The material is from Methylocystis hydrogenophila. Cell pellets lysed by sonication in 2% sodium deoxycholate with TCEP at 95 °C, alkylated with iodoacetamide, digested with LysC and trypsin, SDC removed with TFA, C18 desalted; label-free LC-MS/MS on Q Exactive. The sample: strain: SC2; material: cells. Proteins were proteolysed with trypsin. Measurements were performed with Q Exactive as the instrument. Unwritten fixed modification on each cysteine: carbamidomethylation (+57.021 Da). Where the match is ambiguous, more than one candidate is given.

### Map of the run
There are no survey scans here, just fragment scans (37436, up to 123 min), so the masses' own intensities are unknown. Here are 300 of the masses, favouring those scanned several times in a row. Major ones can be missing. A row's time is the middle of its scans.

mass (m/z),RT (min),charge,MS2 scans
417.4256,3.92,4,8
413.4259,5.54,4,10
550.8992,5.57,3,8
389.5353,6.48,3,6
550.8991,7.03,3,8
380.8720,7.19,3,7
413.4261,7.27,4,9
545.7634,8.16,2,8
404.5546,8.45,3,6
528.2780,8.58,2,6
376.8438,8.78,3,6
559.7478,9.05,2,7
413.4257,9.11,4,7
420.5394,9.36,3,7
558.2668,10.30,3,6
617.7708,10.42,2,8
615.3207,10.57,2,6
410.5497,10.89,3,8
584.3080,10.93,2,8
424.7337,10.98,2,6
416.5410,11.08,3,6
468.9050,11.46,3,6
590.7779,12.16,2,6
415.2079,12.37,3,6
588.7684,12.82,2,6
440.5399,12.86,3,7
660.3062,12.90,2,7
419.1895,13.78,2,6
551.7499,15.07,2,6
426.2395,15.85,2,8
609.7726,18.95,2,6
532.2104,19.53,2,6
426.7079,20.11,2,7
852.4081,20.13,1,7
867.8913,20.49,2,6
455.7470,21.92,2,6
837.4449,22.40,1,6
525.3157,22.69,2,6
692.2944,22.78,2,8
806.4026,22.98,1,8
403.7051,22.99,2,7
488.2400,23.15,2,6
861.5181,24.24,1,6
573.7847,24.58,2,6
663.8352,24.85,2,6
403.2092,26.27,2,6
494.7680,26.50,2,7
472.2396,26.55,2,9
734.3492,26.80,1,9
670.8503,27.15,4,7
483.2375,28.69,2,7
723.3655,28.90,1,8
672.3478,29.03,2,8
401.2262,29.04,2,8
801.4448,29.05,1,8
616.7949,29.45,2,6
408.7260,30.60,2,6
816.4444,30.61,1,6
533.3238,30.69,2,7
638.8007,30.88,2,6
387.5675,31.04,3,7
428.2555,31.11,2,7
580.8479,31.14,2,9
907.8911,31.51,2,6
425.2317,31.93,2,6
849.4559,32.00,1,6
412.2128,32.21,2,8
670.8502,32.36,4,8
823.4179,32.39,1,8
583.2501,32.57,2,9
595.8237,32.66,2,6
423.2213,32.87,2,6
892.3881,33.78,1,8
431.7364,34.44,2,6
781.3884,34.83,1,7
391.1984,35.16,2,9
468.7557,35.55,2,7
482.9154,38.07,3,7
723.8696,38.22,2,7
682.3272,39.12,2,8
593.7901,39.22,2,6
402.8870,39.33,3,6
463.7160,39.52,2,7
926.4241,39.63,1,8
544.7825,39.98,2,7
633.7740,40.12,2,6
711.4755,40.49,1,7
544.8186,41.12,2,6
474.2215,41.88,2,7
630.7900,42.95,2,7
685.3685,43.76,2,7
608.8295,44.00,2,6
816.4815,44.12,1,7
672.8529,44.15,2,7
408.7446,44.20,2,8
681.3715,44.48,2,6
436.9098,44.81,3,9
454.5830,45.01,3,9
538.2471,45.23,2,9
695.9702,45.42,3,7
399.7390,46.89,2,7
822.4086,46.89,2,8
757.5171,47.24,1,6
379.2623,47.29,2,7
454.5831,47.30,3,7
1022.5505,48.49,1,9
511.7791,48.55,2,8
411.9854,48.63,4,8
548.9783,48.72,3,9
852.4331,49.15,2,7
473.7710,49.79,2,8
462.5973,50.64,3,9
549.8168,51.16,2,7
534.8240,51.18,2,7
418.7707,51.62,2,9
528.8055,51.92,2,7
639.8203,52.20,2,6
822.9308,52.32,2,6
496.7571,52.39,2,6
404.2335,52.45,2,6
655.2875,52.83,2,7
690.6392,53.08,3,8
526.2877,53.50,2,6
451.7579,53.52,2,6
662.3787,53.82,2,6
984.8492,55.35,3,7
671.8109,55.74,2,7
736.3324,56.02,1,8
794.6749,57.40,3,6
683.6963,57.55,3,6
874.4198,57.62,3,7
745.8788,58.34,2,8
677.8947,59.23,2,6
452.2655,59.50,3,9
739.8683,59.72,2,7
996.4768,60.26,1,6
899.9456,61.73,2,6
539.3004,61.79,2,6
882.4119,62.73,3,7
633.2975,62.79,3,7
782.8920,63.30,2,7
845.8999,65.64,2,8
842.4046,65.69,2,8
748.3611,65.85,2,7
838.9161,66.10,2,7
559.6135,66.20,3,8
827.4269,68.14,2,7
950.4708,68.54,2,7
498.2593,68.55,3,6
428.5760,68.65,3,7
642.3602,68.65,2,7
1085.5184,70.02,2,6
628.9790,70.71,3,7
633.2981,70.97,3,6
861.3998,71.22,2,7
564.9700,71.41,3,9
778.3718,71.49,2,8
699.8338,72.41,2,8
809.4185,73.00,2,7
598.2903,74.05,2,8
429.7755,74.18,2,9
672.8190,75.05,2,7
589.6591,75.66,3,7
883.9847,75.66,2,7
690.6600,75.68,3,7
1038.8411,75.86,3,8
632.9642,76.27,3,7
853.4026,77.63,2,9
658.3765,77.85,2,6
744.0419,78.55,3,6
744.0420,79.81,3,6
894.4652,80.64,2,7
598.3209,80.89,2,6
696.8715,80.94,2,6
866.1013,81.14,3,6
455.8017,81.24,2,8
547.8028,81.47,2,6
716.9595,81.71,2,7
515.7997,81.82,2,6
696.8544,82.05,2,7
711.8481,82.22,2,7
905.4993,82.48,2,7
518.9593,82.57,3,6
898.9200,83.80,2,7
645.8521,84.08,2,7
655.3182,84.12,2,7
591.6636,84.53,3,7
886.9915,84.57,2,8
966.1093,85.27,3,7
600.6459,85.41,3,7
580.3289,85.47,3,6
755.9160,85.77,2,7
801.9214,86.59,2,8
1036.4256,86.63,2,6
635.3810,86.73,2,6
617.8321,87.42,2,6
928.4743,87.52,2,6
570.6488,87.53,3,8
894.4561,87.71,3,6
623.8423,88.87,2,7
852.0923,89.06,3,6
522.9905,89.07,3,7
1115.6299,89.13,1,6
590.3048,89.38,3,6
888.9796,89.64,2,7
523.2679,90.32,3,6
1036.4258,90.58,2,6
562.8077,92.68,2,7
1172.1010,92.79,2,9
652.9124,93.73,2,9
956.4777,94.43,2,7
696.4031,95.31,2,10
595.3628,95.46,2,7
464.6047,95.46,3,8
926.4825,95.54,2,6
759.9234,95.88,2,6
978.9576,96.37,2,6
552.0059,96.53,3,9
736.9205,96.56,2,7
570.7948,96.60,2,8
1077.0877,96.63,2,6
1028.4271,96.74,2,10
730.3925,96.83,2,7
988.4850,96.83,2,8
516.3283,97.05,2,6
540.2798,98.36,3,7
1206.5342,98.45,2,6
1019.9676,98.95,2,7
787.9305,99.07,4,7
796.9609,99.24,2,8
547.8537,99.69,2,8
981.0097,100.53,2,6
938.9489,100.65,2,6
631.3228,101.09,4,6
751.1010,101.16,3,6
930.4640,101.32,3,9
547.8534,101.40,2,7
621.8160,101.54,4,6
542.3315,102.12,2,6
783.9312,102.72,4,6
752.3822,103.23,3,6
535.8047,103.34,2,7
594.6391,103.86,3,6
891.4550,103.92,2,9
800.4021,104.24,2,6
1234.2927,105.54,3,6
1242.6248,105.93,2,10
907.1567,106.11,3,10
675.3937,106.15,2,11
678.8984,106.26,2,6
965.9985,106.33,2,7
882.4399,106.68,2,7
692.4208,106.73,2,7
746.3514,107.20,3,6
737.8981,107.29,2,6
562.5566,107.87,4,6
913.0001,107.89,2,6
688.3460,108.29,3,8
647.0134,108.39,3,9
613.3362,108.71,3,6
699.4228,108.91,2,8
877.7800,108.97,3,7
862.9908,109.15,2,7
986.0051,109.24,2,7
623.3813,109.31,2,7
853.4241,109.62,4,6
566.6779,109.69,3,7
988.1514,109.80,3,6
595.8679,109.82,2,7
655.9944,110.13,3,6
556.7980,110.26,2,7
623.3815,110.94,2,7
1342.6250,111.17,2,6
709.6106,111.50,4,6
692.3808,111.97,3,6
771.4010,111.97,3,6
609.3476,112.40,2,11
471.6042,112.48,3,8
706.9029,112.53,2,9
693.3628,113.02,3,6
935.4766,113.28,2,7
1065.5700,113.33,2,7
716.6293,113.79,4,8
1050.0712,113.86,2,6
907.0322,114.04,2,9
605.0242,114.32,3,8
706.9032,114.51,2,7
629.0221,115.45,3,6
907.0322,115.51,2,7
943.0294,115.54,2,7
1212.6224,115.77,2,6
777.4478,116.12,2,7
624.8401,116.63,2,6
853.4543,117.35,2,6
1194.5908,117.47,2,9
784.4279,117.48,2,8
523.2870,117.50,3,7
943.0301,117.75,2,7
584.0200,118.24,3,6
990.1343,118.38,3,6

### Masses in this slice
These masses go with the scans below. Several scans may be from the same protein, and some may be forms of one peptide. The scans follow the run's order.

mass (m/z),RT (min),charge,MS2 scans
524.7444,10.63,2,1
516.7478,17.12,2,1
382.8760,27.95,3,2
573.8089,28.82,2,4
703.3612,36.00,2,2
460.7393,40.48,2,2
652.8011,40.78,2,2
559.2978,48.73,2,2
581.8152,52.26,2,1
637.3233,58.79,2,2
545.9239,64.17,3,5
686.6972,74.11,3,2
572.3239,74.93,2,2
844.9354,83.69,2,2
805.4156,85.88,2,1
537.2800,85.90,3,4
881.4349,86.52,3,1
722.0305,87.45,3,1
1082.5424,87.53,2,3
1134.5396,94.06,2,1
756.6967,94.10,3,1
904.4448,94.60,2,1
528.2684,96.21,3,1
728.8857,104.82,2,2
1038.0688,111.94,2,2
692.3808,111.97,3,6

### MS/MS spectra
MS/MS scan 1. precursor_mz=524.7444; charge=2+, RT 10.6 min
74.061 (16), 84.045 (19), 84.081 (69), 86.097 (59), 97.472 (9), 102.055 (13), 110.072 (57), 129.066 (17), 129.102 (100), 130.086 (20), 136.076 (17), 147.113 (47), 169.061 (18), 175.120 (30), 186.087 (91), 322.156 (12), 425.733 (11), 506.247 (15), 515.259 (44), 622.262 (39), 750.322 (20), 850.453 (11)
Rank 1: GQIQGQDM[Oxidation]R
Chance of being right: 99%
Source protein: Elongation factor G (fusA, A0A3G8M7C7, Methylocystis rosea)
Explained peaks:
186.087	b2
86.097	imm L/I
622.262	y5
175.120	y1
750.322	y6
84.045	imm Q-NH3
169.061	b2-NH3
322.156	y2

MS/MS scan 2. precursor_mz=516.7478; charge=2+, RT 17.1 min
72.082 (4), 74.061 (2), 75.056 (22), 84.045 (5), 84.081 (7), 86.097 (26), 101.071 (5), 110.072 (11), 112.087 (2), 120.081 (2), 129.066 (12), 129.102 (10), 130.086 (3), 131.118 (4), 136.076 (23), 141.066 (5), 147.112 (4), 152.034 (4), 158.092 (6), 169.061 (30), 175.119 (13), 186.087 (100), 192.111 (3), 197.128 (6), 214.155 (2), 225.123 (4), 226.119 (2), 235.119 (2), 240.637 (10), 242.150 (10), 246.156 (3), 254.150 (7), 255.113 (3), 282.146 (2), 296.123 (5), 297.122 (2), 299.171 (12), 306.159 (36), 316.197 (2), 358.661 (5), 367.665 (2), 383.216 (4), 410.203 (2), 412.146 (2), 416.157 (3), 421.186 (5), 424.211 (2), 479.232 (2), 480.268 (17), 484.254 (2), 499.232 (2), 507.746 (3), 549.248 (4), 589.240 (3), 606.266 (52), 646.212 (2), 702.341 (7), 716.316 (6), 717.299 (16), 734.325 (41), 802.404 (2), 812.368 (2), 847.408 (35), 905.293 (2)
Relative to scan 1, this peptide measures about 15.99 Da lighter. Recurring here: scan 1's b2 and y1. Shifted by that mass: that scan's y2 to 306.159, y5 to 606.266, y6 to 734.325.
Rank 1: GQIQGQDMR
Chance of being right: 99%
Source protein: Elongation factor G (fusA, A0A3G8M7C7, Methylocystis rosea)
Explained peaks:
186.087	b2
606.266	y5
734.325	y6
306.159	y2
847.408	y7
169.061	b2-NH3
86.097	imm L/I
717.299	y6-NH3
175.119	y1
299.171	b3
242.150	QI internal
158.092	a2
716.316	y6-H2O
101.071	imm Q
358.661	y6-H2O++
84.045	imm Q-NH3
421.186	y3
549.248	y4
507.746	p-H2O++
589.240	y5-NH3
424.211	y7++
282.146	b3-NH3
484.254	b5
410.203	b4-NH3
367.665	y6++
112.087	imm R-NH3
479.232	y8-H2O++
214.155	QI-CO internal
Likely also present: DYHDDDSGYPHAR [z=3] - y2 246.156, y3 383.216, b3 416.157, y4 480.268, b5 646.212, b8 905.293

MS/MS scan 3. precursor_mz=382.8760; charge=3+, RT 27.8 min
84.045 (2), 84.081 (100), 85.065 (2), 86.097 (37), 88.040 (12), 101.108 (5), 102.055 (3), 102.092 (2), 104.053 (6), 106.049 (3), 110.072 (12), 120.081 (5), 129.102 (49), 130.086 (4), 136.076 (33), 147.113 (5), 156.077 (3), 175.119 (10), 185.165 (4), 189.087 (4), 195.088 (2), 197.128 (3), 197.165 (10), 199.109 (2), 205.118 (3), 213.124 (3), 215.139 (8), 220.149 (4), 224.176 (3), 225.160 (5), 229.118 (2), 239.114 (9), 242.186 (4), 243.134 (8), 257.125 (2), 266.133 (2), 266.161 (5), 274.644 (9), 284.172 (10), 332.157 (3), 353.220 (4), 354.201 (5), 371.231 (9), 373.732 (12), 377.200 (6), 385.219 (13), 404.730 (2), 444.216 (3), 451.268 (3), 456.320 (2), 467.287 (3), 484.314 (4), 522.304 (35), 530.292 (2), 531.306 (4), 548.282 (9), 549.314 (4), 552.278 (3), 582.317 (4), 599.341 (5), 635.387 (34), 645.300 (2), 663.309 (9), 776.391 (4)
Rank 1: KLEIDYTHK
Chance of being right: 99%
Source protein: Elongation factor G (fusA, A0A3G8M7C7, Methylocystis rosea)
Explained peaks:
84.081	imm K-NH3
129.102	y1-H2O
86.097	imm L/I
136.076	imm Y
385.219	y3
88.040	imm D
110.072	imm H
284.172	y2
371.231	b3
548.282	y4
274.644	y4++
663.309	y5
377.200	p-NH3+++
225.160	b2-NH3
147.113	y1
266.161	y2-H2O
101.108	a1
599.341	b5
354.201	b3-NH3
582.317	b5-NH3
242.186	b2
776.391	y6
130.086	y1-NH3
353.220	b3-H2O
484.314	b4
224.176	b2-H2O
444.216	y7-H2O++
102.055	imm E
467.287	b4-NH3
332.157	y5++
266.133	y4-NH3++
456.320	a4
645.300	y5-H2O
84.045	imm E-H2O

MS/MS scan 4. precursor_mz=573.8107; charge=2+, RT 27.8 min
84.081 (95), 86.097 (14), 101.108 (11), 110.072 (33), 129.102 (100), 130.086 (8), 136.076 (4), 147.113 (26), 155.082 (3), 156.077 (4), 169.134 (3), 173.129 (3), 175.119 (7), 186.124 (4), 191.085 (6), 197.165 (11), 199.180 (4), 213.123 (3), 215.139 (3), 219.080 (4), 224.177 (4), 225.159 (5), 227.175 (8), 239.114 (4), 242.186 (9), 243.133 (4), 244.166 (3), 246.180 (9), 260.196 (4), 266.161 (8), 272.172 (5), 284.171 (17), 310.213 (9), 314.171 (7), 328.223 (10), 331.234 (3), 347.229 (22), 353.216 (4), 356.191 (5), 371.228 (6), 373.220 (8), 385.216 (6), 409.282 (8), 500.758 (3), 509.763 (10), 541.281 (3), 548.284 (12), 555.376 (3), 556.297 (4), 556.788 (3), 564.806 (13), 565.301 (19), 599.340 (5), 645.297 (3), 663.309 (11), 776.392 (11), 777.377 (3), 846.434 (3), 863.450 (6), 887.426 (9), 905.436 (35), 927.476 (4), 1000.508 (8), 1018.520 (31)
Same neutral mass as scan 3, in a different charge state and at about the same time. Shared peaks include that scan's b3, b5, y1, y2, y3, y4, y5 and y6.
Rank 1: KLEIDYTHK
Chance of being right: 99%
Source protein: Elongation factor G (fusA, A0A3G8M7C7, Methylocystis rosea)
Explained peaks:
129.102	y1-H2O
84.081	imm K-NH3
905.436	y7
110.072	imm H
1018.520	y8
147.113	y1
565.301	p-NH3++
284.171	y2
86.097	imm L/I
564.806	p-H2O++
548.284	y4
663.309	y5
776.392	y6
101.108	a1
509.763	y8++
887.426	y7-H2O
242.186	b2
130.086	y1-NH3
1000.508	b8
266.161	y2-H2O
863.450	b7
371.228	b3
385.216	y3
225.159	b2-NH3
599.340	b5
239.114	TH internal
136.076	imm Y
224.177	b2-H2O
243.133	LE internal
353.216	b3-H2O
215.139	LE-CO internal
500.758	b8++
645.297	y5-H2O

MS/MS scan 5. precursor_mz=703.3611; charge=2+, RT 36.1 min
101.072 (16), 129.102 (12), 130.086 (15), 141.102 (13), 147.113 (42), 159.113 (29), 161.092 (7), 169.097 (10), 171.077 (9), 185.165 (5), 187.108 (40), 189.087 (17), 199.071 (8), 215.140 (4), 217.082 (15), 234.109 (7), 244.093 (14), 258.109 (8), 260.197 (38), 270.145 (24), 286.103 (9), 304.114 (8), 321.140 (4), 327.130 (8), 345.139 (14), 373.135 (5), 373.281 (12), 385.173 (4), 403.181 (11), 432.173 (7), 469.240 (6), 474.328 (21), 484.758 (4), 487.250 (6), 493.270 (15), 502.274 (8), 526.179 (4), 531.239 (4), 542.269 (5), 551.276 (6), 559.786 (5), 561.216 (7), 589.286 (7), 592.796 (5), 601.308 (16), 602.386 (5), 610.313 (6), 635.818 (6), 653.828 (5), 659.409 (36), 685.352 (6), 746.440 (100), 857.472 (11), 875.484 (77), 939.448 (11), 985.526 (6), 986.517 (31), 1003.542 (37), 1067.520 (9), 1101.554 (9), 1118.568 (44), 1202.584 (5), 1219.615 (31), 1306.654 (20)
Rank 1: VSTDQESGQTILK
Chance of being right: 99%
Source protein: Elongation factor G (fusA, A0A3G8M7C7, Methylocystis rosea)
Explained peaks:
746.440	y7
875.484	y8
1118.568	y10
147.113	y1
187.108	b2
260.197	y2
1003.542	y9
659.409	y6
1219.615	y11
986.517	y9-NH3
159.113	a2
270.145	b3-H2O
474.328	y4
1306.654	y12
189.087	ST internal
601.308	y11-H2O++
101.072	imm Q
493.270	y9-H2O++
217.082	TD internal
130.086	y1-NH3
244.093	DQ internal
345.139	TDQ internal
373.281	y3
129.102	y1-H2O
857.472	y8-H2O
403.181	b4
169.097	b2-H2O
171.077	ST-H2O internal
286.103	STD-H2O internal
327.130	TDQ-H2O internal
304.114	STD internal
258.109	QE internal
502.274	y9++
199.071	TD-H2O internal
432.173	STDQ internal
161.092	ST-CO internal
551.276	y10-NH3++
610.313	y11++
985.526	y9-H2O
602.386	y5
559.786	y10++
1202.584	y11-NH3
373.135	DQE internal
653.828	y12++
215.140	TI internal
385.173	b4-H2O
531.239	b5

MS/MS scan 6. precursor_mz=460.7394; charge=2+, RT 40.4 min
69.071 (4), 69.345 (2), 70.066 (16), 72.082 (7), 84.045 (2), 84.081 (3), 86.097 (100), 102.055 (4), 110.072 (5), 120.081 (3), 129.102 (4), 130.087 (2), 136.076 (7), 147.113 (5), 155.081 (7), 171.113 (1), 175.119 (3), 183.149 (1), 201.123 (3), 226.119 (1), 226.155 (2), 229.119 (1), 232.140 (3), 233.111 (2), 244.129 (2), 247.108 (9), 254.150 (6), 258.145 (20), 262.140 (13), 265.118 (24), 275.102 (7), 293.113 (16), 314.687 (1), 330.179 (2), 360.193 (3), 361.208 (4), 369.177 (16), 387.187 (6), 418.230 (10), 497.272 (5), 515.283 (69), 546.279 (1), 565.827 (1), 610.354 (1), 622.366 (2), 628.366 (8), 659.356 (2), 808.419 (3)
Rank 1: EYIPGVDK
Chance of being right: 99%
Source protein: Elongation factor G (fusA, A0A3G8M7C7, Methylocystis rosea)
Explained peaks:
86.097	imm L/I
515.283	y5
265.118	a2
258.145	y5++
369.177	PGVD internal
293.113	b2
70.066	imm P
262.140	y2
418.230	y4
628.366	y6
136.076	imm Y
155.081	PG internal
72.082	imm V
275.102	b2-H2O
254.150	PGV internal
497.272	y5-H2O
147.113	y1
129.102	y1-H2O
102.055	a1
361.208	y3
84.081	imm K-NH3
130.087	y1-NH3
244.129	y2-H2O
84.045	imm E-H2O
314.687	y6++
610.354	y6-H2O

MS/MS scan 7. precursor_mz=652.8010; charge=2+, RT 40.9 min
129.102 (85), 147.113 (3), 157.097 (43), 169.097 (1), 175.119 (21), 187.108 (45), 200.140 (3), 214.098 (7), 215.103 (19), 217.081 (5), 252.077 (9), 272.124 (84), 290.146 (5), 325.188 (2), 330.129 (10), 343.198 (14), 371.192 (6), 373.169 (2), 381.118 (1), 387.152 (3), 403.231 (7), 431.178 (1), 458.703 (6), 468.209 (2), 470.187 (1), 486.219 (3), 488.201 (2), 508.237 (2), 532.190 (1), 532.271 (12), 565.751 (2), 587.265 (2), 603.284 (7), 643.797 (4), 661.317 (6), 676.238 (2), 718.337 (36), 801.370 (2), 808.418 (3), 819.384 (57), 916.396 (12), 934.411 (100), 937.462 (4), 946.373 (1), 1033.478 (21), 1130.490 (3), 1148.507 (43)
Rank 1: GVDVDTGEELDR
Chance of being right: 99%
Source protein: Elongation factor G (fusA, A0A3G8M7C7, Methylocystis rosea)
Explained peaks:
934.411	y8
129.102	a2
272.124	b3
819.384	y7
187.108	VD-CO internal
157.097	b2
1148.507	y10
718.337	y6
1033.478	y9
175.119	y1
215.103	VD internal
343.198	a4
532.271	y4
916.396	y8-H2O
330.129	DVD internal
403.231	y3
661.317	y5
371.192	b4
458.703	y8-H2O++
290.146	y2
217.081	DT internal
643.797	p-H2O++
1130.490	b11
486.219	b5
801.370	y7-H2O
565.751	y10-H2O++
587.265	b6
468.209	b5-H2O
508.237	y9-H2O++
373.169	VDTG internal
431.178	DVDT internal

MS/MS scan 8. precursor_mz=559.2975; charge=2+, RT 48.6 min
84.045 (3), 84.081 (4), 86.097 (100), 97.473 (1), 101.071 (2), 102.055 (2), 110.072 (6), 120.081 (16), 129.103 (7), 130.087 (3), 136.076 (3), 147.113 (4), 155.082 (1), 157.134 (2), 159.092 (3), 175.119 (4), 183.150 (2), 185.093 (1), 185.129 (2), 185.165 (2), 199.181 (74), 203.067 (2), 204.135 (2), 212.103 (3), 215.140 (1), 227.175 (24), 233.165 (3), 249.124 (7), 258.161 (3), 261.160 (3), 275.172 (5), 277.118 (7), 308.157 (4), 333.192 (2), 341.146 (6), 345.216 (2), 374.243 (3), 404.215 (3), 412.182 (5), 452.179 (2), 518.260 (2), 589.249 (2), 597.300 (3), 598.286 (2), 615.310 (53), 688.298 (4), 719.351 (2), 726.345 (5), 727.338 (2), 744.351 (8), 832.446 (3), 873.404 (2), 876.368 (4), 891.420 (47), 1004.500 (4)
Rank 1: IIFEPNEAGK
Chance of being right: 99%
Source protein: Elongation factor G (fusA, A0A3G8M7C7, Methylocystis rosea)
Explained peaks:
86.097	imm L/I
199.181	a2
615.310	y6
891.420	y8
227.175	b2
120.081	imm F
744.351	y7
249.124	FE-CO internal
277.118	FE internal
129.103	y1-H2O
341.146	EPN internal
412.182	PNEA internal
275.172	y3
726.345	y7-H2O
147.113	y1
1004.500	y9
84.081	imm K-NH3
308.157	y6++
261.160	IF internal
597.300	y6-H2O
233.165	IF-CO internal
212.103	PN internal
404.215	y4
374.243	b3
84.045	imm E-H2O
130.087	y1-NH3
518.260	y5
598.286	y6-NH3
204.135	y2
102.055	imm E
873.404	y8-H2O

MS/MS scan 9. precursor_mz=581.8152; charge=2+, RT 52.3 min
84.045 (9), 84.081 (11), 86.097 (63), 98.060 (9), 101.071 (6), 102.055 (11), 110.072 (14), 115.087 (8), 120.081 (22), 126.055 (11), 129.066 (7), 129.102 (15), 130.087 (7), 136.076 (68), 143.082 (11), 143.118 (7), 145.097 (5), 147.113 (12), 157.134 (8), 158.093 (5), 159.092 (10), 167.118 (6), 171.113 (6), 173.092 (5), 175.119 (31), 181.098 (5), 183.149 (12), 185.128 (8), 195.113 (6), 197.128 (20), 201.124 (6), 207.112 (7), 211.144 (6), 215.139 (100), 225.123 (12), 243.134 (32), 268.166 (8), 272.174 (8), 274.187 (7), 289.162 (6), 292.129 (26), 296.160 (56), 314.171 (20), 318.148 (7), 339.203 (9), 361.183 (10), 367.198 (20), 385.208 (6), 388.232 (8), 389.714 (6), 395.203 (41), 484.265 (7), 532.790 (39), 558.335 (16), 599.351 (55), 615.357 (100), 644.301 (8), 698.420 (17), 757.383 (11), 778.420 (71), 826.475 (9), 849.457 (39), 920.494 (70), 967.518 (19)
Rank 1: EIAAYGGLVNR
Chance of being right: 99%
Source protein: NADH-quinone oxidoreductase subunit M (LMG27198_15090, A0A9W6GSZ0, Methylocystis echinoides)
Explained peaks:
215.139	a2
615.357	y6
778.420	y7
920.494	y9
136.076	imm Y
86.097	imm L/I
296.160	b3-H2O
849.457	y8
243.134	b2
175.119	y1
292.129	AYG internal
314.171	b3
367.198	b4-H2O
558.335	y5
225.123	b2-H2O
143.082	AA internal
757.383	b8-H2O
102.055	a1
84.045	imm E-H2O
115.087	AA-CO internal
388.232	y3
185.128	IA internal
644.301	b7-H2O
157.134	IA-CO internal
143.118	GL-CO internal
389.714	y7++
289.162	y2
385.208	b4
171.113	GL internal
158.093	y1-NH3

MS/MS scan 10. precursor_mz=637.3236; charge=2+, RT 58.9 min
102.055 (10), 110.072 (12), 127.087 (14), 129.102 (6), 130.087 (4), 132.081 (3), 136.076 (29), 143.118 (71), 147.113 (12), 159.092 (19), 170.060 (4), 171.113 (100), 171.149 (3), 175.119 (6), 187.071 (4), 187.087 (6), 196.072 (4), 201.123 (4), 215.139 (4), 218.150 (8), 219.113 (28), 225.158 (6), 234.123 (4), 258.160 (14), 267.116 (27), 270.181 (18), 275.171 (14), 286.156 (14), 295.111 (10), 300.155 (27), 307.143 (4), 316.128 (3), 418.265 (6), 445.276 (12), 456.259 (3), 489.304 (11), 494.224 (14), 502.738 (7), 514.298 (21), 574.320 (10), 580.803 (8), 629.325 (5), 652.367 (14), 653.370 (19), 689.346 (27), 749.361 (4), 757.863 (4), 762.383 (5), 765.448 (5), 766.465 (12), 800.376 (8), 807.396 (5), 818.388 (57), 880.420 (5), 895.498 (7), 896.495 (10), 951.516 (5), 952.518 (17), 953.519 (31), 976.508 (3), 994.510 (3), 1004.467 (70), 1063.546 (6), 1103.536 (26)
Rank 1: AVVWEDEGLGAK
Chance of being right: 99%
Source protein: Elongation factor G (fusA, A0A3G8M7C7, Methylocystis rosea)
Explained peaks:
171.113	b2
143.118	a2
1004.467	y9
818.388	y8
300.155	EGL internal
689.346	y7
1103.536	y10
159.092	imm W
270.181	b3
286.156	VW internal
275.171	y3
258.160	VW-CO internal
494.224	y9-NH3++
445.276	y5
147.113	y1
574.320	y6
102.055	imm E
800.376	y8-H2O
218.150	y2
502.738	y9++
129.102	y1-H2O
187.071	EG internal
130.087	y1-NH3
201.123	y2-NH3
456.259	b4
316.128	WE internal

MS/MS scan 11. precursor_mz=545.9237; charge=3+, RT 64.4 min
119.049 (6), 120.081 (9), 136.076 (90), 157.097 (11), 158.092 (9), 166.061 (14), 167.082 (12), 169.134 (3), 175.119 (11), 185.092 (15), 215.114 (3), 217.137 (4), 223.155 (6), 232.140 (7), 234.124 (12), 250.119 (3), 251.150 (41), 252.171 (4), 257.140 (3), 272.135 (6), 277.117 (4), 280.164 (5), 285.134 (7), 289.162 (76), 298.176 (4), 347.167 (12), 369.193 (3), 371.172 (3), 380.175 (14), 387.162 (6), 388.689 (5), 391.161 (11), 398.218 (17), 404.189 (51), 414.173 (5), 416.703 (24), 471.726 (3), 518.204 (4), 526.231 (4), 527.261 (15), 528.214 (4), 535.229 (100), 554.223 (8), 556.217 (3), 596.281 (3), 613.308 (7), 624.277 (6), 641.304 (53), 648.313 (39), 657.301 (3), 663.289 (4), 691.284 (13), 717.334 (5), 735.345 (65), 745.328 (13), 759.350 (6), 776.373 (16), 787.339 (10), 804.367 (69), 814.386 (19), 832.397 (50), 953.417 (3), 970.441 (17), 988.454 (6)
Rank 1: unassigned

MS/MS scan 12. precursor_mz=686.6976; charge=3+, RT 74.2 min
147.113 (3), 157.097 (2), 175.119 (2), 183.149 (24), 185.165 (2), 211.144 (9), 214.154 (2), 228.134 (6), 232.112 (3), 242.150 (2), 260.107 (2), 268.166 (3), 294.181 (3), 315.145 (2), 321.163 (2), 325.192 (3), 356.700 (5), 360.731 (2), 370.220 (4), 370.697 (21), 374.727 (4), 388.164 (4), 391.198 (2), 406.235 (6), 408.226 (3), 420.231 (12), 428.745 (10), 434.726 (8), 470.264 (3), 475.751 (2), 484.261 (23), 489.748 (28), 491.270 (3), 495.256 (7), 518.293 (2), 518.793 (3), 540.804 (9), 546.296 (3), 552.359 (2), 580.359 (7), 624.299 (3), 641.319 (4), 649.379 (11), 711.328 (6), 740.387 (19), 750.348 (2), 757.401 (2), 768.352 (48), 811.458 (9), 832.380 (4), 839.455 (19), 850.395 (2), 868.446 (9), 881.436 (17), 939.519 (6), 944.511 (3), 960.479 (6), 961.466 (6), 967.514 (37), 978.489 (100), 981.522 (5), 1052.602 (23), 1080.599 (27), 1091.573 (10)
Rank 1: VGGRPICVQLPIGSESNFK
Chance of being right: 99%
Source protein: Elongation factor G (fusA, A0A3G8M7C7, Methylocystis rosea)
Explained peaks:
978.489	y9
768.352	y7
967.514	b9
489.748	y9++
1080.599	b10
183.149	PI-CO internal
484.261	b9++
1052.602	a10
370.697	b7++
839.455	b8
740.387	b7
881.436	y8
420.231	b8++
1091.573	y10
811.458	a8
211.144	PI internal
540.804	b10++
495.256	y4
580.359	b6
961.466	y9-NH3
960.479	y9-H2O
711.328	y6
939.519	a9
228.134	VQ internal
370.220	b4
388.164	CVQ internal
546.296	y10++
624.299	y5
294.181	y2
232.112	CV-CO internal
408.226	y3
147.113	y1
268.166	PIG internal
260.107	CV internal
214.154	QL-CO internal
552.359	a6
750.348	y7-H2O
391.198	y3-NH3
157.097	b2
242.150	QL internal
475.751	b9-NH3++

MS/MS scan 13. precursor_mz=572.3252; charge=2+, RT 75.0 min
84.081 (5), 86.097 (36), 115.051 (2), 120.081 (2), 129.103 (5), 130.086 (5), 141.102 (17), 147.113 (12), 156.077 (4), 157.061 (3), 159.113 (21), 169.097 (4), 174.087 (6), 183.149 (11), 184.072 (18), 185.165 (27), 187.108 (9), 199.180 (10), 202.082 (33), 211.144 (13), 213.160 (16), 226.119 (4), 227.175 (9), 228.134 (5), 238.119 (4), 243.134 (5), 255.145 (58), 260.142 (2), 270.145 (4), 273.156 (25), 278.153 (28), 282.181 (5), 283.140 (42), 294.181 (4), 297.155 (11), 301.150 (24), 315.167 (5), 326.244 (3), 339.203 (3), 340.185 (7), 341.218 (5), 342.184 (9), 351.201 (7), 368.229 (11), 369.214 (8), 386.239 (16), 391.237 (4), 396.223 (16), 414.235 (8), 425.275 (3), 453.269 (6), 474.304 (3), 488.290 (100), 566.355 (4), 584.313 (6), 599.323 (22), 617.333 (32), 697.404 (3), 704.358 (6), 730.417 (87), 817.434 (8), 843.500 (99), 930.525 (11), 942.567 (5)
Rank 1: GGSVLLEPIMK
Chance of being right: 99%
Source protein: Elongation factor G (fusA, A0A3G8M7C7, Methylocystis rosea)
Explained peaks:
488.290	y4
843.500	y7
730.417	y6
283.140	b4-H2O
86.097	imm L/I
202.082	b3
617.333	y5
278.153	y2
185.165	VL-CO internal
273.156	a4
301.150	b4
599.323	y5-H2O
159.113	SV-CO internal
184.072	b3-H2O
213.160	VL internal
396.223	b5-H2O
386.239	a5
211.144	PI internal
147.113	y1
183.149	PI-CO internal
199.180	LL-CO internal
227.175	LL internal
187.108	SV internal
342.184	PIM internal
414.235	b5
340.185	LEP internal
174.087	a3
453.269	LLEP internal
130.086	y1-NH3
84.081	imm K-NH3
942.567	y8
129.103	y1-H2O
243.134	LE internal
391.237	y3
169.097	SV-H2O internal
326.244	VLL internal
115.051	b2
260.142	y2-H2O

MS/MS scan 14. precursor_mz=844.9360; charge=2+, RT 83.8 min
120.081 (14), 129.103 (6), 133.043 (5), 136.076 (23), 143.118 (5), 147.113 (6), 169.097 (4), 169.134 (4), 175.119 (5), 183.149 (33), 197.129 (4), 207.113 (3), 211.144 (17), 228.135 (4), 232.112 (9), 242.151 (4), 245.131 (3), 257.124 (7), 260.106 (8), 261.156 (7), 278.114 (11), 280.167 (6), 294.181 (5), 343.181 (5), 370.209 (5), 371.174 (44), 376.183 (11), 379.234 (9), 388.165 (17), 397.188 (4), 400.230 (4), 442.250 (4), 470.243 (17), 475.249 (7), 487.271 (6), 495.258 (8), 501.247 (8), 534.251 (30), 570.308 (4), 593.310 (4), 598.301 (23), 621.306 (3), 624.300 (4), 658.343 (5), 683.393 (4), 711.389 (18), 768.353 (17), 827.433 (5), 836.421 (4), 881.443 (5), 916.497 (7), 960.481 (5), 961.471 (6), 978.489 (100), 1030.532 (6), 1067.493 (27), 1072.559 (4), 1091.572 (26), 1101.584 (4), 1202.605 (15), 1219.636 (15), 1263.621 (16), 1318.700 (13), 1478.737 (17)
Relative to scan 12, the neutral mass is about 369.21 Da lighter. Recurring here: scan 12's y1, y2, y4, y5, y7, y8, y9 and y10. Moved by the same mass: that scan's b6 to 211.144 (b2 here), b7 to 371.174 (b3 here), b8 to 470.243 (b4 here), b9 to 598.301 (b5 here), b10 to 711.389 (b6 here).
Rank 1: PICVQLPIGSESNFK
Chance of being right: 99%
Source protein: Elongation factor G (fusA, A0A3G8M7C7, Methylocystis rosea)
Explained peaks:
978.489	y9
371.174	b3
183.149	a2
1091.572	y10
598.301	b5
711.389	b6
470.243	b4
768.353	y7
388.165	CVQ internal
211.144	b2
1478.737	y13
1202.605	y11-NH3
1219.636	y11
120.081	imm F
1318.700	y12
232.112	CV-CO internal
260.106	CV internal
495.258	y4
501.247	ICVQ internal
129.103	y1-H2O
147.113	y1
961.471	y9-NH3
343.181	a3
133.043	imm C(cam)
294.181	y2
960.481	y9-H2O
881.443	y8
442.250	a4
683.393	a6
570.308	a5
228.135	VQ internal
836.421	p-NH3++
242.151	QL internal
624.300	y5

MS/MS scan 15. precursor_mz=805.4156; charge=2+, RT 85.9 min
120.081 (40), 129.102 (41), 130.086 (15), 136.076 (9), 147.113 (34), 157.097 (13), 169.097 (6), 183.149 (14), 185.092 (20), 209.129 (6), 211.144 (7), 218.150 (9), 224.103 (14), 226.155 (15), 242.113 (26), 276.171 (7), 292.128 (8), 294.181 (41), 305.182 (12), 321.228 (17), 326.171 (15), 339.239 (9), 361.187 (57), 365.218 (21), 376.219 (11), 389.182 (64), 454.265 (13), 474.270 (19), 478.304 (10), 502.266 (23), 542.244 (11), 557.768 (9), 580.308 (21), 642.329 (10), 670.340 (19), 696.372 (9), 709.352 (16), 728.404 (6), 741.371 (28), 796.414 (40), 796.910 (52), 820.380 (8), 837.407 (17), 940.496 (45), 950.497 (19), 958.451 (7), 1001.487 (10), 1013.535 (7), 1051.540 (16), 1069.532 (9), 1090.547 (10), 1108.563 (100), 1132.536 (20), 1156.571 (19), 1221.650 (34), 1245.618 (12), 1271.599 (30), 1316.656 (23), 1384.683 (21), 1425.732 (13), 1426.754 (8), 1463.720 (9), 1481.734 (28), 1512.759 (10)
Rank 1: KPLDSEPFSMLAFK
Chance of being right: 99%
Source protein: Elongation factor G (fusA, A0A3G8M7C7, Methylocystis rosea)
Explained peaks:
796.910	p-NH3++
940.496	y8
129.102	y1-H2O
294.181	y2
796.414	p-H2O++
120.081	imm F
147.113	y1
1271.599	y11
741.371	y13++
1481.734	y13
1316.656	b12
1384.683	y12
365.218	y3
1132.536	b10
1156.571	y10
670.340	b6
321.228	b3-H2O
130.086	y1-NH3
326.171	PLD internal
226.155	b2
183.149	PL-CO internal
454.265	b4
1245.618	b11
542.244	PLDSE internal
478.304	y4
1001.487	b9
339.239	b3
1463.720	b13
696.372	y6
1069.532	y9
557.768	b10-H2O++
211.144	PL internal
276.171	y2-H2O
209.129	b2-NH3

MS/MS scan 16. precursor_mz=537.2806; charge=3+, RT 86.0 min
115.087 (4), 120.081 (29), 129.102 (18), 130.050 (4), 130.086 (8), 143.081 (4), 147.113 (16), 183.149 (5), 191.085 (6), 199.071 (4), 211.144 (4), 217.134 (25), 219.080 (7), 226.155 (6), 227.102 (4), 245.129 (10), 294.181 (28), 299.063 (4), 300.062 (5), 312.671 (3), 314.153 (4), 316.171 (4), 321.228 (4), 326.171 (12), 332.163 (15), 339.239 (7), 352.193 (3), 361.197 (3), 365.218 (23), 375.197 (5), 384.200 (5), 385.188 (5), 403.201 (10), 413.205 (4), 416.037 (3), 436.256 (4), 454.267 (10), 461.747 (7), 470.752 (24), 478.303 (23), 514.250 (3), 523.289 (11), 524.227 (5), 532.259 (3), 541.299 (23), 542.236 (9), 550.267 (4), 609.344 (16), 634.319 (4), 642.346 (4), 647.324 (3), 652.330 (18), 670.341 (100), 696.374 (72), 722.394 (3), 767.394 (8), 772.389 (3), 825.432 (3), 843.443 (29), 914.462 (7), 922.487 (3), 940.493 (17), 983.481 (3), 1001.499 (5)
Same neutral mass as scan 15, in a different charge state and at about the same time. The peaks in common include that scan's b6, b9, y1, y2, y3, y4, y6 and y8.
Rank 1: KPLDSEPFSMLAFK
Chance of being right: 99%
Source protein: Elongation factor G (fusA, A0A3G8M7C7, Methylocystis rosea)
Explained peaks:
670.341	b6
696.374	y6
120.081	imm F
843.443	y7
294.181	y2
217.134	PF-CO internal
470.752	y8++
541.299	b5
365.218	y3
478.303	y4
129.102	y1-H2O
652.330	b6-H2O
940.493	y8
609.344	y5
147.113	y1
332.163	PFS internal
326.171	PLD internal
523.289	b5-H2O
454.267	b4
403.201	SMLA internal
245.129	PF internal
130.086	y1-NH3
767.394	b7
219.080	SM internal
914.462	b8
339.239	b3
461.747	y8-H2O++
226.155	b2
191.085	SM-CO internal
384.200	b7++
183.149	PL-CO internal
1001.499	b9
375.197	b7-H2O++
642.346	a6
321.228	b3-H2O
436.256	b4-H2O
316.171	MLA internal
211.144	PL internal
413.205	PLDS internal
227.102	EP internal
647.324	PFSMLA internal
983.481	b9-H2O
825.432	y7-H2O
922.487	y8-H2O

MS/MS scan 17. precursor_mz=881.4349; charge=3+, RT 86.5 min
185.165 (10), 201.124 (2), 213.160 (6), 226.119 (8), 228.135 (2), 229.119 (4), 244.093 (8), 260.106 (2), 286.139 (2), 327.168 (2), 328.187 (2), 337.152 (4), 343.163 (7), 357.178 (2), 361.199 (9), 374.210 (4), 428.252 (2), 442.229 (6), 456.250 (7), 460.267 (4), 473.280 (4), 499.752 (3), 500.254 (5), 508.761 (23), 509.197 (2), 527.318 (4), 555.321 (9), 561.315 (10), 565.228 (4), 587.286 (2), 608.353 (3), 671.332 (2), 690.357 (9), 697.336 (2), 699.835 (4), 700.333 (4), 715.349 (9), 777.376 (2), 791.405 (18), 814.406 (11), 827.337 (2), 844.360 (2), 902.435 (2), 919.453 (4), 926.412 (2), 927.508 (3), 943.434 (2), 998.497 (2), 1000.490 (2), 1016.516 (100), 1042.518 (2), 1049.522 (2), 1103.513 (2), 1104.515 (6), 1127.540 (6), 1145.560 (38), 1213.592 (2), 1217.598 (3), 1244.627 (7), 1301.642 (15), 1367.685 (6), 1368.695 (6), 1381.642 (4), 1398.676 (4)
Rank 1: VLDGAVCVLDGNQGVEPQTETVWR
Chance of being right: 99%
Source protein: Elongation factor G (fusA, A0A3G8M7C7, Methylocystis rosea)
Explained peaks:
1016.516	y8
1145.560	y9
508.761	y8++
791.405	y6
1301.642	y11
814.406	b8
185.165	a2
561.315	y4
361.199	y2
715.349	b7
555.321	b6
690.357	y5
226.119	PQ internal
244.093	DGA internal
1244.627	y10
343.163	DGAV internal
456.250	b5
213.160	b2
1127.540	y9-H2O
500.254	y8-NH3++
229.119	LD internal
527.318	a6
919.453	y7
1398.676	b14
460.267	y3
1381.642	b14-NH3
499.752	y8-H2O++
927.508	b9
260.106	VC internal
328.187	b3
902.435	y7-NH3
998.497	y8-H2O
697.336	b7-H2O
1042.518	b10
428.252	a5
201.124	TV internal
286.139	LDG internal
228.135	GAV internal
357.178	LDGA internal
1213.592	b12
327.168	PQT internal

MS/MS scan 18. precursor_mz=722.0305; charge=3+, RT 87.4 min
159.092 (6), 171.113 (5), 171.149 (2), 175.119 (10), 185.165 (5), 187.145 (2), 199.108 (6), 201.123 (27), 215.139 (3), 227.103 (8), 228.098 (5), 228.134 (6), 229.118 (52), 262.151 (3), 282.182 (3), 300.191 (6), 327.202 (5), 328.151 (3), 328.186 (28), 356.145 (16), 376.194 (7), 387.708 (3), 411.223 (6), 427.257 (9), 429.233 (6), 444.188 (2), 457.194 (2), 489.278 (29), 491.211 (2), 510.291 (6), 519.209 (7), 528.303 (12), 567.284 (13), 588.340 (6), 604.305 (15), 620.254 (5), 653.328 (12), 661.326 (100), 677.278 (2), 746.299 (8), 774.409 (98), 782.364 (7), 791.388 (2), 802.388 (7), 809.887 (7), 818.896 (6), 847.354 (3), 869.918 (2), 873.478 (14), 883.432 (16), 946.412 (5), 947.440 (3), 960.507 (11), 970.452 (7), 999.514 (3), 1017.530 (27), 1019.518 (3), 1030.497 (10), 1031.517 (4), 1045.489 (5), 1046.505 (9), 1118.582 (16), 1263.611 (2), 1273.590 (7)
Rank 1: VEVVTPEEYTGSVIGDLNSR
Chance of being right: 99%
Source protein: Elongation factor G (fusA, A0A3G8M7C7, Methylocystis rosea)
Explained peaks:
661.326	y6
774.409	y7
229.118	b2
489.278	y4
328.186	b3
201.123	a2
1017.530	y10
356.145	PEE internal
1118.582	y11
883.432	b8
604.305	y5
873.478	y8
528.303	b5
960.507	y9
175.119	y1
1046.505	b9
427.257	b4
227.103	PE internal
519.209	PEEY internal
1273.590	b12-H2O
809.887	y15-H2O++
376.194	y3
429.233	EVVT internal
199.108	TP internal
300.191	a3
818.896	y15++
228.134	LN internal
510.291	b5-H2O
171.113	IG internal
620.254	PEEYT internal
999.514	y10-H2O
387.708	y7++
262.151	y2
328.151	TPE internal
677.278	PEEYTG internal
457.194	TPEE internal

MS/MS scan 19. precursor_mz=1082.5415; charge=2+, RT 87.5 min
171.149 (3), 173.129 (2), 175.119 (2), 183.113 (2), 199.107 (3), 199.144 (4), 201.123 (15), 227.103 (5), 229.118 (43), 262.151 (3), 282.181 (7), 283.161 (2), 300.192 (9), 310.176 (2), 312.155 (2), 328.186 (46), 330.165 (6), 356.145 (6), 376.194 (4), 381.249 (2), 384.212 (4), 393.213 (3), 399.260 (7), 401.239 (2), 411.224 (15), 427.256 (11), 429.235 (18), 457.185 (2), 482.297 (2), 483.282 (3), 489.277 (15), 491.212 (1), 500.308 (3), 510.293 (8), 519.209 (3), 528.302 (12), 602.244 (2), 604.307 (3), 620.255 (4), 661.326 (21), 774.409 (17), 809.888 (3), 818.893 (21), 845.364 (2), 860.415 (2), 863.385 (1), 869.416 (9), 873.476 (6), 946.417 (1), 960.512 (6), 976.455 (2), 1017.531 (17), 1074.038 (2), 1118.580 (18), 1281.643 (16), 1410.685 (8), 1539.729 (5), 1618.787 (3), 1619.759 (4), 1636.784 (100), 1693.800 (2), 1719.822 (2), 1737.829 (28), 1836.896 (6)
Same neutral mass as scan 18, in a different charge state and at about the same time. The peaks in common include scan 18's y5, y6, y7, y8, y9, y10, y11 and y15++.
Rank 1: VEVVTPEEYTGSVIGDLNSR
Chance of being right: 99%
Source protein: Elongation factor G (fusA, A0A3G8M7C7, Methylocystis rosea)
Explained peaks:
1636.784	y15
328.186	b3
229.118	b2
1737.829	y16
661.326	y6
818.893	y15++
1118.580	y11
429.235	EVVT internal
1017.531	y10
774.409	y7
1281.643	y12
201.123	a2
489.277	y4
528.302	b5
427.256	b4
869.416	y16++
300.192	a3
1410.685	y13
510.293	b5-H2O
399.260	a4
356.145	PEE internal
1836.896	y17
960.512	y9
873.476	y8
1539.729	y14
227.103	PE internal
1619.759	y15-NH3
199.144	VV internal
376.194	y3
620.255	PEEYT internal
809.888	y15-H2O++
500.308	a5
171.149	VV-CO internal
519.209	PEEY internal
199.107	TP internal
604.307	y5
262.151	y2
1074.038	p-NH3++
860.415	y16-H2O++
175.119	y1
1719.822	y16-H2O
310.176	b3-H2O

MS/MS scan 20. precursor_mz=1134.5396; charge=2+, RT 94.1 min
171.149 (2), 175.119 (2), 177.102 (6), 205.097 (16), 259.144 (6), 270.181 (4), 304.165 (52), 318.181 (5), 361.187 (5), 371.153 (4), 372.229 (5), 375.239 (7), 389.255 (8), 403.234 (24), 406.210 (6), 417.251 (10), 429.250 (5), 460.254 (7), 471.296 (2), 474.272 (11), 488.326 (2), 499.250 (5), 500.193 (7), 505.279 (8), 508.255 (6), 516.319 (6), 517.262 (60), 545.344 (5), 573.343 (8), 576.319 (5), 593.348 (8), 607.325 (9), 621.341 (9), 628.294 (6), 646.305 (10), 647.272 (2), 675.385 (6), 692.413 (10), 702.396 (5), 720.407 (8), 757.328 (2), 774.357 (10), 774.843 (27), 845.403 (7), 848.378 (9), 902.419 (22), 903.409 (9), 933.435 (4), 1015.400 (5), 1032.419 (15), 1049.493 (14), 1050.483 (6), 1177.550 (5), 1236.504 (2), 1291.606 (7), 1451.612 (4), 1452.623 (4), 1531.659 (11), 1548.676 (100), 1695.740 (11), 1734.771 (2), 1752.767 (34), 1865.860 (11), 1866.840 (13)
Rank 1: GFVVLGFPCNQFGAQEPGSEK
Chance of being right: 99%
Source protein: Glutathione peroxidase (F7D13_05995, A0ABX6EGT4, Methylocystis rosea)
Explained peaks:
1548.676	y14
517.262	y5
304.165	b3
1752.767	y16
774.843	y14++
403.234	b4
902.419	y9
205.097	b2
1049.493	y10
1695.740	y15
1865.860	y17
1531.659	y14-NH3
646.305	y6
417.251	VLGF internal
692.413	a7
774.357	y7
848.378	y15++
573.343	b6
720.407	b7
500.193	PCNQ internal
1291.606	y12
375.239	a4
845.403	y8
177.102	a2
628.294	y6-H2O
516.319	b5
545.344	a6
702.396	b7-H2O
318.181	LGF internal
1177.550	y11
499.250	y5-H2O
1452.623	y13 13C
270.181	VLG internal
933.435	y17++
1451.612	y13
371.153	EPGS internal
488.326	a5
757.328	y7-NH3

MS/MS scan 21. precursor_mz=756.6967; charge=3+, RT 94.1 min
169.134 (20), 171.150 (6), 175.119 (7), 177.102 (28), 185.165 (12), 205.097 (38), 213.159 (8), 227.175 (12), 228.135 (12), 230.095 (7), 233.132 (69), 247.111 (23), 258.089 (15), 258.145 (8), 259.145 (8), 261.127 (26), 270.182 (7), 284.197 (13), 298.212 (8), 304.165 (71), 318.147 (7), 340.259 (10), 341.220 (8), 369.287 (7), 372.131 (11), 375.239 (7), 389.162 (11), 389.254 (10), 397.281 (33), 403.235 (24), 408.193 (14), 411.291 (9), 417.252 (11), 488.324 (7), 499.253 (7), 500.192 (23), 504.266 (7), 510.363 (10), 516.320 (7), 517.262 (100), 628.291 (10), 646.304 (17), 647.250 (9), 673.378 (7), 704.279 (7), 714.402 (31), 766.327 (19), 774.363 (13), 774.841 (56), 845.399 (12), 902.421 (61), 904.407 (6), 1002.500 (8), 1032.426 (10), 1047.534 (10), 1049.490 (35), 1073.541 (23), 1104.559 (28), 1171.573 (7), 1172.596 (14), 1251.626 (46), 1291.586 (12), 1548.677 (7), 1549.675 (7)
The same neutral mass as scan 20, in a different charge state and at about the same time. Shared peaks include that scan's y6, y7, y8, y9, y10, y12, y14 and y14++.
Rank 1: GFVVLGFPCNQFGAQEPGSEK
Chance of being right: 99%
Source protein: Glutathione peroxidase (F7D13_05995, A0ABX6EGT4, Methylocystis rosea)
Explained peaks:
517.262	y5
304.165	b3
902.421	y9
774.841	y14++
205.097	b2
1049.490	y10
177.102	a2
403.235	b4
500.192	PCNQ internal
766.327	y14-NH3++
646.304	y6
258.089	PC internal
774.363	y7
845.399	y8
185.165	VL-CO internal
1291.586	y12
417.252	VLGF internal
372.131	PCN internal
628.291	y6-H2O
213.159	VL internal
258.145	y2-H2O
375.239	a4
1549.675	y14 13C
499.253	y5-H2O
516.320	b5
488.324	a5
230.095	PC-CO internal
704.279	PCNQFG internal
1548.677	y14
270.182	VLG internal
Likely also present: M[Oxidation]IFGGFEPLLDEK [z=2] - b2 261.127, b3 408.193, y4 504.266, y6 714.402, y9 1047.534, y10 1104.559, y11 1251.626

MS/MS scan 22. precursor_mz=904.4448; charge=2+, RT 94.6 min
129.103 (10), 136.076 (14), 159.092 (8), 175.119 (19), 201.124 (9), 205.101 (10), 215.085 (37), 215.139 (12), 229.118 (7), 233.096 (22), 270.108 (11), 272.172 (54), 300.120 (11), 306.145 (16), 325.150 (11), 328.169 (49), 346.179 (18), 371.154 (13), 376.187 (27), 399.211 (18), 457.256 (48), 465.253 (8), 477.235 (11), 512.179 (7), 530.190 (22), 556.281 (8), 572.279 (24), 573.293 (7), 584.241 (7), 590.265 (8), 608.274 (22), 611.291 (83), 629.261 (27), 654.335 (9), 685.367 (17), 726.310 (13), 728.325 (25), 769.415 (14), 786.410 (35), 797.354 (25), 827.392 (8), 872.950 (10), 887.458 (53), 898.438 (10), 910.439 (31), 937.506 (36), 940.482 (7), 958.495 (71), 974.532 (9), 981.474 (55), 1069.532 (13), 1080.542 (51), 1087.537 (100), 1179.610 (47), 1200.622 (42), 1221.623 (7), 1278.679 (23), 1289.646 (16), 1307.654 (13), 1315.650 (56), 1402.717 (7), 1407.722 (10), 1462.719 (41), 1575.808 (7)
Rank 1: unidentified

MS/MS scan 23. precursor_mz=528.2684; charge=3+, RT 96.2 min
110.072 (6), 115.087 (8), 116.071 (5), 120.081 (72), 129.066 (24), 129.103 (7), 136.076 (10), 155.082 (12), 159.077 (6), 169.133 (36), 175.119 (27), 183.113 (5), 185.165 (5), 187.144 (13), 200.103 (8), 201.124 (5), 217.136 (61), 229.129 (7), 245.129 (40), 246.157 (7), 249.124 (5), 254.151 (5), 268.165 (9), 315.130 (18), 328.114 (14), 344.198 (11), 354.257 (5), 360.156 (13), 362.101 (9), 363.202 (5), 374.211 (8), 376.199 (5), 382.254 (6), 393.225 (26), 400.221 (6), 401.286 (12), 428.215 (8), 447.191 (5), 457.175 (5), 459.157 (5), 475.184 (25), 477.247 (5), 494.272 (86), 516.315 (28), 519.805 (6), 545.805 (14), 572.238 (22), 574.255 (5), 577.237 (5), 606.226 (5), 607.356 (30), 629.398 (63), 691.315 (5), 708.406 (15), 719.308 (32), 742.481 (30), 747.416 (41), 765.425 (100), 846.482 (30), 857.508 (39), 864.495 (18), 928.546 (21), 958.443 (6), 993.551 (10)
Rank 1: IMDDPFVGTITFAR
Chance of being right: 99%
Source protein: Elongation factor G (fusA, A0A3G8M7C7, Methylocystis rosea)
Explained peaks:
765.425	y7
494.272	y4
120.081	imm F
217.136	a2
747.416	y7-H2O
245.129	b2
719.308	b6
607.356	y5
846.482	y8-H2O
175.119	y1
393.225	y3
475.184	b4
572.238	b5
864.495	y8
708.406	y6
328.114	DDP internal
545.805	y10-H2O++
360.156	b3
344.198	PFV internal
993.551	y9-H2O
362.101	MDD internal
374.211	y7-H2O++
246.157	y2
229.129	y2-NH3
159.077	GT internal
691.315	a6
459.157	MDDP internal
249.124	TF internal
477.247	y4-NH3
376.199	y3-NH3
447.191	a4
457.175	b4-H2O
Likely also present: GAADILDLIR [z=2] - b2 129.066, b3 200.103, b4 315.130, y3 401.286, b5 428.215, y4 516.315, y5 629.398, y6 742.481, y7 857.508, y8 928.546

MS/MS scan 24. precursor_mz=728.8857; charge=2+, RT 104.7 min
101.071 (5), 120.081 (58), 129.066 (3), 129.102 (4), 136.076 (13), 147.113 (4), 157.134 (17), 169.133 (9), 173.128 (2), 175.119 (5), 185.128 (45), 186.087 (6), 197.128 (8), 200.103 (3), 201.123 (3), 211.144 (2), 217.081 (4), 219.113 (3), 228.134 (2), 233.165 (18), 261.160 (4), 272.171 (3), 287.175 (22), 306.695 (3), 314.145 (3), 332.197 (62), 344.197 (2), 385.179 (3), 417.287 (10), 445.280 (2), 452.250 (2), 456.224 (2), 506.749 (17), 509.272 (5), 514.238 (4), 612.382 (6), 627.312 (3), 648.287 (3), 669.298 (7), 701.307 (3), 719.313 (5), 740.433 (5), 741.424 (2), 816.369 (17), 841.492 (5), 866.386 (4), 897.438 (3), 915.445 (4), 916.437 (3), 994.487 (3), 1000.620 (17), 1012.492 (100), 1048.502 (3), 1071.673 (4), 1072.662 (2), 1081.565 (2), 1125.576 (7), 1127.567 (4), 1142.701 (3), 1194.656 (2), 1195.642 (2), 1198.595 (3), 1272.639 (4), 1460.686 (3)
Rank 1: IAFIPVFCGSAFK
Chance of being right: 99%
Source protein: Elongation factor G (fusA, A0A3G8M7C7, Methylocystis rosea)
Explained peaks:
1012.492	y9
332.197	b3
120.081	imm F
185.128	b2
233.165	FI-CO internal
816.369	y7
506.749	y9++
157.134	a2
417.287	a4
169.133	PV-CO internal
197.128	PV internal
669.298	y6
1125.576	y10
509.272	y5
129.102	y1-H2O
1272.639	y11
915.445	y8
147.113	y1
261.160	FI internal
219.113	AF internal
994.487	y9-H2O
445.280	b4
211.144	IP internal
344.197	PVF internal
452.250	y4
Likely also present: ALEEALVDFAGCAVIISHDR [z=3] - y1 175.119, y4 514.238, y10 1127.567, y11 1198.595, y13 1460.686

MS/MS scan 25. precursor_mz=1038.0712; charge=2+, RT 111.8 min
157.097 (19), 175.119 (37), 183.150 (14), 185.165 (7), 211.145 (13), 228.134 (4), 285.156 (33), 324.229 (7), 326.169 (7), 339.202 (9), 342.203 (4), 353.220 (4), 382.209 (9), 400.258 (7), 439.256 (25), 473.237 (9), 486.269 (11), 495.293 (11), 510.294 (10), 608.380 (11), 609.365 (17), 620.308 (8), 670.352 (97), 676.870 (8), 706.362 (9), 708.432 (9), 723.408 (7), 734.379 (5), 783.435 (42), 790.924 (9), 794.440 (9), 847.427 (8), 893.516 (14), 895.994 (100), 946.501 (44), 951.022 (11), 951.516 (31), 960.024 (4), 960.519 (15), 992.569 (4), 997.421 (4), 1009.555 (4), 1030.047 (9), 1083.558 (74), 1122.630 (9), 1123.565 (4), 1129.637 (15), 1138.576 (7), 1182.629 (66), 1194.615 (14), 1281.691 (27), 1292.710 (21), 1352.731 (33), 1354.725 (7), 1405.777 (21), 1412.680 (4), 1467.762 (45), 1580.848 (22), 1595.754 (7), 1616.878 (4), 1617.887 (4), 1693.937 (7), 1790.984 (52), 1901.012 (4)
Rank 1: GVQPLLDAVVHYLPSPVDR
Chance of being right: 99%
Source protein: Elongation factor G (fusA, A0A3G8M7C7, Methylocystis rosea)
Explained peaks:
895.994	y16++
670.352	y6
1083.558	y9
1182.629	y10
1790.984	y16
1467.762	y13
946.501	y8
783.435	y7
175.119	y1
285.156	b3
1352.731	y12
951.516	y17-NH3++
1281.691	y11
439.256	PLLD internal
1580.848	y14
1405.777	b13
1292.710	b12
157.097	b2
609.365	PLLDAV internal
1129.637	b11
893.516	b9
183.150	PL-CO internal
211.145	PL internal
608.380	b6
495.293	b5
951.022	b18++
486.269	y4
510.294	PLLDA internal
794.440	b8
790.924	y14++
339.202	QPL internal
382.209	b4
676.870	y12++
324.229	PLL internal
1693.937	y15
723.408	b7
734.379	y13++
228.134	VQ internal
992.569	b10
1009.555	y18++
1901.012	b18
342.203	LLD internal
960.024	y17++

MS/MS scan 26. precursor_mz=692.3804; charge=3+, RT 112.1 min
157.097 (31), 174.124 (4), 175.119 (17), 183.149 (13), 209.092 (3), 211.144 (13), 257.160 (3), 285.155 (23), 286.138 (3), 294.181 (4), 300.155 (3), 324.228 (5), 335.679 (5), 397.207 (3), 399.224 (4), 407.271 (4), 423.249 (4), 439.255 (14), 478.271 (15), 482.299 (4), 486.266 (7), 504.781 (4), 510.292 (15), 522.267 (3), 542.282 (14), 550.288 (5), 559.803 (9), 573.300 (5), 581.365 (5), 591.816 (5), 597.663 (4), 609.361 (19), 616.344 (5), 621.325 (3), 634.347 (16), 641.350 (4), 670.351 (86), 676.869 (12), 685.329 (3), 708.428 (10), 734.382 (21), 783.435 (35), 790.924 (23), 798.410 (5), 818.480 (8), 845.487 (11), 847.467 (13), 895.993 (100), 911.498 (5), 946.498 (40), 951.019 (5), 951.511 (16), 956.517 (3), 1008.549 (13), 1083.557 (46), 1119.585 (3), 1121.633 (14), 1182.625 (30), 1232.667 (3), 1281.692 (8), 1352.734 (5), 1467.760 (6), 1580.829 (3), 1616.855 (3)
Same neutral mass as scan 25, in a different charge state and at about the same time. Recurring here: scan 25's y11, y12, y12++, y13, y13++, y14, y14++ and y16++.
Rank 1: GVQPLLDAVVHYLPSPVDR
Chance of being right: 99%
Source protein: Elongation factor G (fusA, A0A3G8M7C7, Methylocystis rosea)
Explained peaks:
895.993	y16++
670.351	y6
1083.557	y9
946.498	y8
783.435	y7
157.097	b2
1182.625	y10
790.924	y14++
285.155	b3
734.382	y13++
609.361	PLLDAV internal
175.119	y1
951.511	y17-NH3++
510.292	PLLDA internal
439.255	PLLD internal
542.282	y9++
847.467	y15++
211.144	PL internal
183.149	PL-CO internal
676.869	y12++
1281.692	y11
486.266	y4
1467.760	y13
591.816	y10++
1352.734	y12
573.300	y5
324.228	PLL internal
951.019	b18++
335.679	y6++
597.663	y16+++
399.224	LDAV internal
641.350	y11++
300.155	LDA internal
1580.829	y14
286.138	DAV internal
257.160	a3

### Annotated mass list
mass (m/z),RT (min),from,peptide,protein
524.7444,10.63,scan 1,GQIQGQDM[Oxidation]R,fusA
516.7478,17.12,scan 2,GQIQGQDMR,fusA
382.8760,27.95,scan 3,KLEIDYTHK,fusA
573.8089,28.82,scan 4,KLEIDYTHK,fusA
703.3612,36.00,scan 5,VSTDQESGQTILK,fusA
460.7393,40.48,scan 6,EYIPGVDK,fusA
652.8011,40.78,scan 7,GVDVDTGEELDR,fusA
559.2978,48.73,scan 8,IIFEPNEAGK,fusA
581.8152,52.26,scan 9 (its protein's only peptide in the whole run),EIAAYGGLVNR,NADH-quinone oxidoreductase subunit M (A0A9W6GSZ0) (rests on one peptide)
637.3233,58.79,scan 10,AVVWEDEGLGAK,fusA
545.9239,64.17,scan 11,unlabelled,-
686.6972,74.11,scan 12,VGGRPICVQLPIGSESNFK,fusA
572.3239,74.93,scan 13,GGSVLLEPIMK,fusA
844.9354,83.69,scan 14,PICVQLPIGSESNFK,fusA
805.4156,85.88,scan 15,KPLDSEPFSMLAFK,fusA
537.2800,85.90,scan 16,KPLDSEPFSMLAFK,fusA
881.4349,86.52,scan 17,VLDGAVCVLDGNQGVEPQTETVWR,fusA
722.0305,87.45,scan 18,VEVVTPEEYTGSVIGDLNSR,fusA
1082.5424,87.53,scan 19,VEVVTPEEYTGSVIGDLNSR,fusA
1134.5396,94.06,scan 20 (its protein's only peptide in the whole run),GFVVLGFPCNQFGAQEPGSEK,Glutathione peroxidase (A0ABX6EGT4) (rests on one peptide)
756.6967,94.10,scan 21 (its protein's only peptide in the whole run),GFVVLGFPCNQFGAQEPGSEK,Glutathione peroxidase (A0ABX6EGT4) (rests on one peptide)
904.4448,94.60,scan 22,unlabelled,-
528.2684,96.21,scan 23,IMDDPFVGTITFAR,fusA
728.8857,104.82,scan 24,IAFIPVFCGSAFK,fusA
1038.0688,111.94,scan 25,GVQPLLDAVVHYLPSPVDR,fusA
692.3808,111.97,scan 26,GVQPLLDAVVHYLPSPVDR,fusA

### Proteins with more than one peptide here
- Scans 1, 2, 3, 4, 5, 6, 7, 8, 10, 12, 13, 14, 15, 16, 17, 18, 19, 23, 24, 25 and 26: 16 peptides of Elongation factor G (fusA, A0A3G8M7C7, Methylocystis rosea). These scans cover residues 98-121, 155-173, 183-194, 252-264, 267-285, 290-329, 439-451, 489-497, 511-520, 536-543, 596-626 and 628-636 of its 691 residues.